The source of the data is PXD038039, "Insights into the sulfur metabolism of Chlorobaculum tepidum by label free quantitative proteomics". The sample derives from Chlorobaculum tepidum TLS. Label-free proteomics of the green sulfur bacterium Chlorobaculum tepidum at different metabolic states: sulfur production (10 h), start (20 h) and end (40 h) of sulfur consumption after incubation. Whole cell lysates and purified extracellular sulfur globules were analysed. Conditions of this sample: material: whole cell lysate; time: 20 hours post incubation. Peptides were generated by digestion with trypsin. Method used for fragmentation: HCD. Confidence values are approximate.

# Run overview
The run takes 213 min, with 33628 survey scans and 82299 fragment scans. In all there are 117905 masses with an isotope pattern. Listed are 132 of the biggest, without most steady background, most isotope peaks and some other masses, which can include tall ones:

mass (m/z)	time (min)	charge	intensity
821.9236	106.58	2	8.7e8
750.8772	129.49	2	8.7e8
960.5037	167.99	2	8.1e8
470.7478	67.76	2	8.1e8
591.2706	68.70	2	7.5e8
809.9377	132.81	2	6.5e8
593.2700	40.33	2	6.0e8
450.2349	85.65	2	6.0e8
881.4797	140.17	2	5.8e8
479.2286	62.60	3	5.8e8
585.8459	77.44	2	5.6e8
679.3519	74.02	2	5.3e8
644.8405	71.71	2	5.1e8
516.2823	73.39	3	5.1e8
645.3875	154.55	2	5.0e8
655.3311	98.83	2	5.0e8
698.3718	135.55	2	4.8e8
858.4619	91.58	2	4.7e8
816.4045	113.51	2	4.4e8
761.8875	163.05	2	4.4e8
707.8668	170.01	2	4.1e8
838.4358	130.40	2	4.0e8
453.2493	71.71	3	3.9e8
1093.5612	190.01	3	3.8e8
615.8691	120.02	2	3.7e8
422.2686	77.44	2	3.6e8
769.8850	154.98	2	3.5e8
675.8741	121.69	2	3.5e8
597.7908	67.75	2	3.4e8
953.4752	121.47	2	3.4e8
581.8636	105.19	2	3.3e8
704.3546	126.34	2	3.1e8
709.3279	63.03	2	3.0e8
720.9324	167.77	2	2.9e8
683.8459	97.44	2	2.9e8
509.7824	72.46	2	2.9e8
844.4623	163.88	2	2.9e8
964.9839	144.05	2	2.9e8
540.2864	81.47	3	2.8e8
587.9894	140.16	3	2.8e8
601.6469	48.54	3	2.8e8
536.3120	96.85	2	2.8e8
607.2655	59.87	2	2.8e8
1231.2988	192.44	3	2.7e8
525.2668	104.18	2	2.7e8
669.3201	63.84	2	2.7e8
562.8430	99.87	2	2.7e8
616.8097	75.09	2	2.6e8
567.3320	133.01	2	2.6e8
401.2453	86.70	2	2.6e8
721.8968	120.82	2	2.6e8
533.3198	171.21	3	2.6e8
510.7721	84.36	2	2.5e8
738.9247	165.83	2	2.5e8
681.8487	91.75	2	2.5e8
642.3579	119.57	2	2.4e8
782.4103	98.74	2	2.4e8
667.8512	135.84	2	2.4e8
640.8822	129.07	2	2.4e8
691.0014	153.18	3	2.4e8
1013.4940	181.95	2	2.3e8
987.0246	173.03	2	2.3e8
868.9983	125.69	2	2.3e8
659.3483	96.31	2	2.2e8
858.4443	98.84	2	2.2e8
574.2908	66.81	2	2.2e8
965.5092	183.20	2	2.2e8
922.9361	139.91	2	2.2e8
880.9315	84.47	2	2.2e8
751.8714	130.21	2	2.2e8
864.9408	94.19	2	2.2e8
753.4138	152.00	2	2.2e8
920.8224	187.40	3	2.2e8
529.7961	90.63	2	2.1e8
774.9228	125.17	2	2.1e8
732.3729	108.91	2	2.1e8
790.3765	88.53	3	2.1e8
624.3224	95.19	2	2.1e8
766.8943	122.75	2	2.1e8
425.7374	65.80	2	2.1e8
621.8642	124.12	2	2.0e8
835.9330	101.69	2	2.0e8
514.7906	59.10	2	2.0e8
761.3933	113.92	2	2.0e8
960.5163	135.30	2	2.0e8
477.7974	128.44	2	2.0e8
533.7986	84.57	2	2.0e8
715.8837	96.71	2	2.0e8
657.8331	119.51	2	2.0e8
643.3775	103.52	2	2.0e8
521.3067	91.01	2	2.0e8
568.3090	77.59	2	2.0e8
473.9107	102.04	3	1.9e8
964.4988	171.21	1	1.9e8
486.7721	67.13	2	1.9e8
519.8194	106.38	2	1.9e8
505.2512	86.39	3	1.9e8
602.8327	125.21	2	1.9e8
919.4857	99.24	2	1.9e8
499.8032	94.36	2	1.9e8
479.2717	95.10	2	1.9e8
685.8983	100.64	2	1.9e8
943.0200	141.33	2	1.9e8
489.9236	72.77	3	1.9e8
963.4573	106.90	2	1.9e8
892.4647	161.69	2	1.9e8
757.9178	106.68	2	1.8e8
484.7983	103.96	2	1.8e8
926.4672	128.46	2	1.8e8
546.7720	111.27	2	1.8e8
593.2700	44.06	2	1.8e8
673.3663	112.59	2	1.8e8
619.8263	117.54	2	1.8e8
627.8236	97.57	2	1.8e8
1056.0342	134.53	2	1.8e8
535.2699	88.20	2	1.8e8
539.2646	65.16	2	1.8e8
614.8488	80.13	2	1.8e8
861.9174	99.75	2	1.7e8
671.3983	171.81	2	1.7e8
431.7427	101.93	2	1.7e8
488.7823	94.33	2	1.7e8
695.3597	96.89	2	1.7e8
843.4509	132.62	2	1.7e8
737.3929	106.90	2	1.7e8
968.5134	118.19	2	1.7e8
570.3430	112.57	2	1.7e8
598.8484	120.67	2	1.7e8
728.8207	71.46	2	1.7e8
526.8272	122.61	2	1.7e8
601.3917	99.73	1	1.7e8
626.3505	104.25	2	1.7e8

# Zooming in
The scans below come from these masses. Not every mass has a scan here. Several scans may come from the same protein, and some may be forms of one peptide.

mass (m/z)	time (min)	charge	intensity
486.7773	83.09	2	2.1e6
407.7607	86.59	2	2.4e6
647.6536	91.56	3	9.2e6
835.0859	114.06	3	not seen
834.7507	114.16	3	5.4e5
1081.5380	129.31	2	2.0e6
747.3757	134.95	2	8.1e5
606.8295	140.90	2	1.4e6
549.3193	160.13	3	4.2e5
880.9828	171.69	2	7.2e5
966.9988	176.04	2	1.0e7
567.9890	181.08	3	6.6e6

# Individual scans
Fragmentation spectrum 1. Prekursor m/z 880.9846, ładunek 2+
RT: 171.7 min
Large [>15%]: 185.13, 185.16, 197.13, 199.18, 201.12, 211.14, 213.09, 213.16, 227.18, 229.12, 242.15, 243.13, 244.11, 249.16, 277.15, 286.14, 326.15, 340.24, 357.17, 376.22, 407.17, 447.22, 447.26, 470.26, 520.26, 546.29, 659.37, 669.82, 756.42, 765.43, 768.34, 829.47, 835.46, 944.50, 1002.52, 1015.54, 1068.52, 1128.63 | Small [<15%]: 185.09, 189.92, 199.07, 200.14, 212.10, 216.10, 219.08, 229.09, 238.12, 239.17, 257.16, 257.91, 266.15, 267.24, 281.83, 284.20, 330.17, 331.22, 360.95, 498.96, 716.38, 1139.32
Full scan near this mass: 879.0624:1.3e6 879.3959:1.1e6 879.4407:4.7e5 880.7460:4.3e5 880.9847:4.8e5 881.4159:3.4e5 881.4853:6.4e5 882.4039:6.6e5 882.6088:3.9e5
Putative peptide: LIYGWLADGIIVNADK
Estimated probability: 99%
From: Glycosyl transferase (CT0225, Q8KFU6)
Labelled peaks: 447.22 y4; 546.29 y5 +V; 659.37 y6 +I; 829.47 y8 +GI; 944.50 y9 +D; 1015.54 y10 +A; 1128.63 y11 +L; 227.18 b2 +LI; 447.26 b4 +YG; 199.18 a2; 284.20 internal GII; 286.14 internal DGI; 357.17 internal LADG; 407.17 internal YGW; 520.26 internal IYGW

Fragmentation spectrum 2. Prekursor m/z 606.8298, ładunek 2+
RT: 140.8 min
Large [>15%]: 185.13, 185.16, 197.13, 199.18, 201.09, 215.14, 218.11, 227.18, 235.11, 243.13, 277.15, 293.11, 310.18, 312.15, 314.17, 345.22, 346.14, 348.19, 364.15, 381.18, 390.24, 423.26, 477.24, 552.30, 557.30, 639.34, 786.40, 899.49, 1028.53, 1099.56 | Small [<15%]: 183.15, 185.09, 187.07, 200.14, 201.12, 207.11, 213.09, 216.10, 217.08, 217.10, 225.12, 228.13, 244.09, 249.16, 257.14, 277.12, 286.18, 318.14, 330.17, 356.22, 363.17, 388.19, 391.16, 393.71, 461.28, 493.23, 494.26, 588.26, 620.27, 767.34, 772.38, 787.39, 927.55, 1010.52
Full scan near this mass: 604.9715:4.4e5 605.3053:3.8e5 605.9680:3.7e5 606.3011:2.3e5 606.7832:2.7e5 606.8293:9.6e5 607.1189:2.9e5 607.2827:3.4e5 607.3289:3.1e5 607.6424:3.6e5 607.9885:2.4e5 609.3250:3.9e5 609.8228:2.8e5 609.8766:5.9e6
Putative peptide: LAEIFSELYK
Estimated probability: 99%
From: Glycosyl transferase (CT0225, Q8KFU6)
Labelled peaks: 310.18 y2 +YK; 423.26 y3 +L; 552.30 y4 +E; 639.34 y5 +S; 786.40 y6 +F; 393.71 y6++; 899.49 y7 +I; 1028.53 y8 +E; 1099.56 y9 +A; 185.13 b2 +LA; 314.17 b3 +E; 1010.52 y8-H2O; 772.38 b7-H2O; 286.18 a3; 312.15 internal SEL-H2O; 330.17 internal SEL; 346.14 internal FSE-H2O; 348.19 internal IFS; 364.15 internal FSE; 477.24 internal EIFS; 493.23 internal SELY

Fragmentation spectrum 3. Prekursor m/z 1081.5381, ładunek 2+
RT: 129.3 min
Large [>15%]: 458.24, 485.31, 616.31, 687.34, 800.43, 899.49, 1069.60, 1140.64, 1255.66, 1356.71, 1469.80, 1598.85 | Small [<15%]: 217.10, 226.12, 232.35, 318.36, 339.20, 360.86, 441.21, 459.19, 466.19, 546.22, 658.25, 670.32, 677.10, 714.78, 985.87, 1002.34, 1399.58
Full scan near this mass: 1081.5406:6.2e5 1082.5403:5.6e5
Putative peptide: FSAGSNEITDAGLVIAGTGPER
Estimated probability: 99%
From: Glycosyl transferase (CT0225, Q8KFU6)
Labelled peaks: 458.24 y4; 616.31 y6 +GT; 687.34 y7 +A; 800.43 y8 +I; 899.49 y9 +V; 1069.60 y11 +GL; 1140.64 y12 +A; 1255.66 y13 +D; 1356.71 y14 +T; 1469.80 y15 +I; 1598.85 y16 +E; 441.21 y4-NH3; 670.32 y7-NH3; 217.10 b2-H2O

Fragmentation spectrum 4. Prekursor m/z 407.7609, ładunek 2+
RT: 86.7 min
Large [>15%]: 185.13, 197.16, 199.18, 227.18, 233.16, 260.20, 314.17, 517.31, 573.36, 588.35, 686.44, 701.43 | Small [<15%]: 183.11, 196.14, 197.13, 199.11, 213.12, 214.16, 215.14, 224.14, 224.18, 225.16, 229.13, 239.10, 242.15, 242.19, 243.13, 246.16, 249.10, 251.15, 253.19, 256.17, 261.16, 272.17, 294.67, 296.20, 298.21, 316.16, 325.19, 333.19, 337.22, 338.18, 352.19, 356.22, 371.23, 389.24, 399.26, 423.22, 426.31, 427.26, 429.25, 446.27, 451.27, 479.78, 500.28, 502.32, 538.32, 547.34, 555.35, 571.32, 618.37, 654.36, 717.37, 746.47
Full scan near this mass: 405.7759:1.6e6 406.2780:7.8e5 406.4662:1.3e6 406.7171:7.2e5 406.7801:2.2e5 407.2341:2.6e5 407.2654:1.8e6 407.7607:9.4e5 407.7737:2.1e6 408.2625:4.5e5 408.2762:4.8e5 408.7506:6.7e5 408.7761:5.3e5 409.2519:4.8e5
Putative peptide: LLAALSAR
Estimated probability: 99%
From: Uncharacterized protein (CT1409, Q8KCK6)
Labelled peaks: 246.16 y2 +AR; 333.19 y3 +S; 446.27 y4 +L; 517.31 y5 +A; 588.35 y6 +A; 701.43 y7 +L; 227.18 b2 +LL; 298.21 b3 +A; 229.13 y2-NH3; 316.16 y3-NH3; 429.25 y4-NH3; 500.28 y5-NH3; 571.32 y6-NH3; 199.18 a2; 256.17 internal LAA

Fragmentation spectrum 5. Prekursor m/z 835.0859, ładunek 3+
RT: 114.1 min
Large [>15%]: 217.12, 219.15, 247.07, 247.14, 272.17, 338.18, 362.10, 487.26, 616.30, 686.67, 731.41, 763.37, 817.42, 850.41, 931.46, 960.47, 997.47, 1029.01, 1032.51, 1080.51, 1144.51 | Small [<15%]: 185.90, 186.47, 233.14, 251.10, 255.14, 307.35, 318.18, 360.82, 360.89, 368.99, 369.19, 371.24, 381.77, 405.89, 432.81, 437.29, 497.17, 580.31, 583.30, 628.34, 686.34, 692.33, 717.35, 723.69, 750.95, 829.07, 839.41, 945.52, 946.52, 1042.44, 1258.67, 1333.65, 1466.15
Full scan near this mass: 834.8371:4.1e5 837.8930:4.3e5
Putative peptide: FVAQHGNDGDSVLLTPDRIEYR as its M+1 isotope
Estimated probability: 90%
From: Uncharacterized protein (CT1409, Q8KCK6)
Labelled peaks: 338.18 y2 +YR; 580.31 y4 +IE; 731.41 y12++; 817.42 y14++ +GD; 960.47 y17++ +GND; 1029.01 y18++ +H; 247.14 b2 +FV; 318.18 b3 +A; 583.30 b5 +QH; 931.46 y7-NH3; 1032.51 y8-NH3; 1258.67 y10-NH3; 219.15 a2; 829.07 precursor-NH3+++; 369.19 internal PDR

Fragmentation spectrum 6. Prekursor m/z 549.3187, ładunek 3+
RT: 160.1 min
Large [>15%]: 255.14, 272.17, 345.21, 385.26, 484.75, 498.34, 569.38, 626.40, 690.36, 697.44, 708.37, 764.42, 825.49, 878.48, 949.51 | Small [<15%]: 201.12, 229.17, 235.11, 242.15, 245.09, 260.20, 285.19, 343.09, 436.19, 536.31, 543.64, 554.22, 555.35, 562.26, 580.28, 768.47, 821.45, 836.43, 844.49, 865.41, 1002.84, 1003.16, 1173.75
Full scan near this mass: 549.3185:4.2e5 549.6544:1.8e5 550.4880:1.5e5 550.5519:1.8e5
Putative peptide: KPFSFTIGAAGALIPR
Estimated probability: 99%
From: Glycosyl transferase (CT0225, Q8KFU6)
Labelled peaks: 272.17 y2 +PR; 385.26 y3 +I; 498.34 y4 +L; 569.38 y5 +A; 285.19 y5++; 626.40 y6 +G; 697.44 y7 +A; 768.47 y8 +A; 825.49 y9 +G; 708.37 b6; 821.45 b7 +I; 878.48 b8 +G; 949.51 b9 +A; 255.14 y2-NH3; 690.36 b6-H2O; 543.64 precursor-NH3+++; 235.11 internal FS; 242.15 internal IGA; 580.28 internal PFSFT

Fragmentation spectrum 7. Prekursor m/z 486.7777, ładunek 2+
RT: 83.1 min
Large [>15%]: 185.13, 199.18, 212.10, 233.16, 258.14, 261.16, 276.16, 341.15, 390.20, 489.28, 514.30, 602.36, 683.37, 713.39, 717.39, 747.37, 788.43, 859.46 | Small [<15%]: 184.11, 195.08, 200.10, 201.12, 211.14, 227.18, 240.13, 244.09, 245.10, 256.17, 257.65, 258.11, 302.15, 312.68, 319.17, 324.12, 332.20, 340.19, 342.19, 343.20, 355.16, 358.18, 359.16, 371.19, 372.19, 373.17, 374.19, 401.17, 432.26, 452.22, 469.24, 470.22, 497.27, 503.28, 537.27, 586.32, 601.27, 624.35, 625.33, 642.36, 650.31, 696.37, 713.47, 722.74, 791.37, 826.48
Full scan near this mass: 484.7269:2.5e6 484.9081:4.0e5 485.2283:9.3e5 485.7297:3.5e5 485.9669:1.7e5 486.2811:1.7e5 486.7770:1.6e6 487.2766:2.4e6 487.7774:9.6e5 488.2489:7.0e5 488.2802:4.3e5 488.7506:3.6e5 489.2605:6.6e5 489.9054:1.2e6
Putative peptide: LAADLGISGR
Estimated probability: 99%
From: Glycosyl transferase (CT0225, Q8KFU6)
Labelled peaks: 319.17 y3 +SGR; 432.26 y4 +I; 489.28 y5 +G; 602.36 y6 +L; 717.39 y7 +D; 788.43 y8 +A; 859.46 y9 +A; 185.13 b2 +LA; 256.17 b3 +A; 371.19 b4 +D; 302.15 y3-NH3; 343.20 a4; 240.13 internal GIS-H2O; 258.11 internal AAD; 258.14 internal GIS
Apparently also in the isolation window: FIAQPLER [z=2] - 261.16 b2; 332.20 b3; 514.30 y4; 642.36 y5; 713.39 y6; 826.48 y7

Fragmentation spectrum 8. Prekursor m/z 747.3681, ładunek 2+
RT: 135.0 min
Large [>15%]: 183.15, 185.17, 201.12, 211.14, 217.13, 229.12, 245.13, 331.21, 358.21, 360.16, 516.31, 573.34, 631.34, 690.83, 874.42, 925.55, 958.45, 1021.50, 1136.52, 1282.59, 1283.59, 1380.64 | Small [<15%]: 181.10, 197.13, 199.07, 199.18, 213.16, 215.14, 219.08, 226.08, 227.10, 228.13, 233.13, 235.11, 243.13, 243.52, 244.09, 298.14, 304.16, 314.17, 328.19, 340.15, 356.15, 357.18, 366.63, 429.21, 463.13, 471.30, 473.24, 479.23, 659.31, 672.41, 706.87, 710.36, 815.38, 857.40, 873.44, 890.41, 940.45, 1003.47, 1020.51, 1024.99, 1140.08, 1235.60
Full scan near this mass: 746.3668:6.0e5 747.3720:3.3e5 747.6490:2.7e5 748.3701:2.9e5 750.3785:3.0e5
Putative peptide: IPFDFQN[Deamidated]DVIER
Estimated probability: 85%
Alternative assignments: IPFDFQ[Deamidated]NDVIER (10%)
From: Thioredoxin (CT1215, Q8KD40)
Labelled peaks for the leading candidate: 304.16 y2 +ER; 516.31 y4 +VI; 631.34 y5 +D; 874.42 y7 +QN[Deamidated]; 1021.50 y8 +F; 1136.52 y9 +D; 1283.59 y10 +F; 1380.64 y11 +P; 690.83 y11++; 211.14 b2 +IP; 358.21 b3 +F; 473.24 b4 +D; 857.40 y7-NH3; 183.15 a2; 185.17 internal VI-CO; 213.16 internal VI; 215.14 internal IE-CO; 217.13 internal PF-CO; 243.13 internal IE; 244.09 internal QN[Deamidated]; 245.13 internal PF; 328.19 internal DVI; 360.16 internal PFD

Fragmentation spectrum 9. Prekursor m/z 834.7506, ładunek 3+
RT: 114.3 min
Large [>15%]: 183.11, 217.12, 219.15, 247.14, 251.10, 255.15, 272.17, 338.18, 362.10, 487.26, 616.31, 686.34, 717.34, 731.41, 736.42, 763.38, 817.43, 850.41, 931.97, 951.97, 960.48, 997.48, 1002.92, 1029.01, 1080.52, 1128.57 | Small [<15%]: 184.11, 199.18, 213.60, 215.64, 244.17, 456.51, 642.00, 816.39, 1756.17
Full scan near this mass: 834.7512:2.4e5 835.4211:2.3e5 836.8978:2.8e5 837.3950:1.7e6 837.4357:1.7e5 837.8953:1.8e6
Putative peptide: FVAQHGNDGDSVLLTPDRIEYR
Estimated probability: 90%
From: Uncharacterized protein (CT1409, Q8KCK6)
Labelled peaks: 338.18 y2 +YR; 736.42 y5 +RIE; 731.41 y12++; 817.43 y14++ +GD; 931.97 y16++ +ND; 960.48 y17++ +G; 1029.01 y18++ +H; 1128.57 y20++ +AQ; 247.14 b2 +FV; 951.97 y17-NH3++; 219.15 a2

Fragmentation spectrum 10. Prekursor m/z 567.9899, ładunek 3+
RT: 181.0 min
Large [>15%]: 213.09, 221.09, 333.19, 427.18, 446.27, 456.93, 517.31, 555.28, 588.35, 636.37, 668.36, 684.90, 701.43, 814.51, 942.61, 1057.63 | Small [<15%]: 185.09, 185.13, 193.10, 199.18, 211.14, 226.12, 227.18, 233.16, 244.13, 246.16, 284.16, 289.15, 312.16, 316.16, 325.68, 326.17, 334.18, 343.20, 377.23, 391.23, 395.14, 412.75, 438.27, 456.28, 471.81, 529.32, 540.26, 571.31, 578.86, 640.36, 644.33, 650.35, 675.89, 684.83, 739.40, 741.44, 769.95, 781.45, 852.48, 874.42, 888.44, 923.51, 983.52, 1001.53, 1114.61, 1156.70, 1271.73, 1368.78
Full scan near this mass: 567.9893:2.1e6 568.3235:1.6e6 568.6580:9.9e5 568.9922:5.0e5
Against scan 4, the neutral mass is about 887.44 Da heavier. Shared peaks include scan 4's y2, y3, y4, y5, y6 and y7. Moved by the same mass: that scan's b2 to 1114.61 (b10 here).
Putative peptide: YGLPDVDKLLAALSAR
Estimated probability: 99%
From: Uncharacterized protein (CT1409, Q8KCK6)
Labelled peaks: 246.16 y2 +AR; 333.19 y3 +S; 446.27 y4 +L; 517.31 y5 +A; 588.35 y6 +A; 701.43 y7 +L; 814.51 y8 +L; 942.61 y9 +K; 471.81 y9++; 1057.63 y10 +D; 529.32 y10++; 1156.70 y11 +V; 578.86 y11++; 1271.73 y12 +D; 636.37 y12++; 1368.78 y13 +P; 684.90 y13++; 456.93 y13+++; 741.44 y14++ +L; 769.95 y15++ +G; 221.09 b2 +YG; 334.18 b3 +L; 888.44 b8; 1001.53 b9 +L; 1114.61 b10 +L; 675.89 y13-H2O++; 316.16 b3-H2O; 983.52 b9-H2O; 193.10 a2; 185.09 internal PD-CO; 185.13 internal LA; 199.18 internal LL-CO; 211.14 internal LP; 213.09 internal PD; 227.18 internal LL; 244.13 internal DK; 312.16 internal PDV; 326.17 internal LPD; 343.20 internal VDK; 427.18 internal PDVD; 456.28 internal VDKL; 555.28 internal PDVDK; 668.36 internal PDVDKL

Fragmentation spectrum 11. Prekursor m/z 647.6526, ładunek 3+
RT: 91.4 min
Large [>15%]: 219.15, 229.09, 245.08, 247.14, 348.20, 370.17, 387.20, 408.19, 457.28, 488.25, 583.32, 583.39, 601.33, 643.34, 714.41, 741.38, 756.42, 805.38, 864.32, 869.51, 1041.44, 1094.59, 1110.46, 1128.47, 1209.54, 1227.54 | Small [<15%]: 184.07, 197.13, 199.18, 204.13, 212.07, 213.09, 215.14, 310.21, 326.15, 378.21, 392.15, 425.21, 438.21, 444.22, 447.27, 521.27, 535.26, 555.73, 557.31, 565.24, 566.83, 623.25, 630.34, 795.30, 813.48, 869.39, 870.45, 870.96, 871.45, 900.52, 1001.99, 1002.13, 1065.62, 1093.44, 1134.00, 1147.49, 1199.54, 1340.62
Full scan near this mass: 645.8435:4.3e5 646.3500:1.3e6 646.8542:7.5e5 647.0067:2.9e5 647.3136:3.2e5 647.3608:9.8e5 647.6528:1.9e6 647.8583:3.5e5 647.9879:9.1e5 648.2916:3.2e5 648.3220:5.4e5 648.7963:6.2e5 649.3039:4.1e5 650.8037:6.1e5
Putative peptide: FVAQHGNDGDSVLLTPDR
Estimated probability: 90%
From: Uncharacterized protein (CT1409, Q8KCK6)
Labelled peaks: 387.20 y3 +PDR; 488.25 y4 +T; 601.33 y5 +L; 714.41 y6 +L; 813.48 y7 +V; 900.52 y8 +S; 247.14 b2 +FV; 869.39 b8; 1041.44 b10 +GD; 1128.47 b11 +S; 1227.54 b12 +V; 1340.62 b13 +L; 370.17 y3-NH3; 583.32 y5-H2O; 1110.46 b11-H2O; 555.73 b11-H2O++; 1209.54 b12-H2O; 219.15 a2; 1199.54 a12; 197.13 internal LT-H2O; 213.09 internal PD; 215.14 internal LT
Apparently also in the isolation window: NNPVLIGEPGVGK [z=2] - 204.13 y2; 229.09 b2; 326.15 b3; 425.21 b4; 457.28 y5; 643.34 y7; 756.42 y8; 869.51 y9; 1065.62 y11

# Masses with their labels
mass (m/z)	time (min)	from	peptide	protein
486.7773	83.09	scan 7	LAADLGISGR	Glycosyl transferase (Q8KFU6)
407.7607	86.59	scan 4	LLAALSAR	Uncharacterized protein (Q8KCK6)
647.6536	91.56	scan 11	FVAQHGNDGDSVLLTPDR	Uncharacterized protein (Q8KCK6)
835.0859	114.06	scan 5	FVAQHGNDGDSVLLTPDRIEYR as its M+1 isotope	Uncharacterized protein (Q8KCK6)
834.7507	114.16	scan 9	FVAQHGNDGDSVLLTPDRIEYR	Uncharacterized protein (Q8KCK6)
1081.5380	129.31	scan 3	FSAGSNEITDAGLVIAGTGPER	Glycosyl transferase (Q8KFU6)
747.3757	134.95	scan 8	IPFDFQN[Deamidated]DVIER (site uncertain)	Thioredoxin (Q8KD40)
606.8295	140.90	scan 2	LAEIFSELYK	Glycosyl transferase (Q8KFU6)
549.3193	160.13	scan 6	KPFSFTIGAAGALIPR	Glycosyl transferase (Q8KFU6)
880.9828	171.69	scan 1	LIYGWLADGIIVNADK	Glycosyl transferase (Q8KFU6)
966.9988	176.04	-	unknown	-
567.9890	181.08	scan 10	YGLPDVDKLLAALSAR	Uncharacterized protein (Q8KCK6)

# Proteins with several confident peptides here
- Scans 1, 2, 3, 6 and 7: 5 peptides of Glycosyl transferase (CT0225, Q8KFU6). These scans cover residues 98-113, 151-166, 179-200, 206-215 and 287-296 of its 339 residues.
- Scans 4, 5, 9, 10 and 11: 4 peptides of Uncharacterized protein (CT1409, Q8KCK6). These scans cover residues 77-98 and 148-163 of its 171 residues.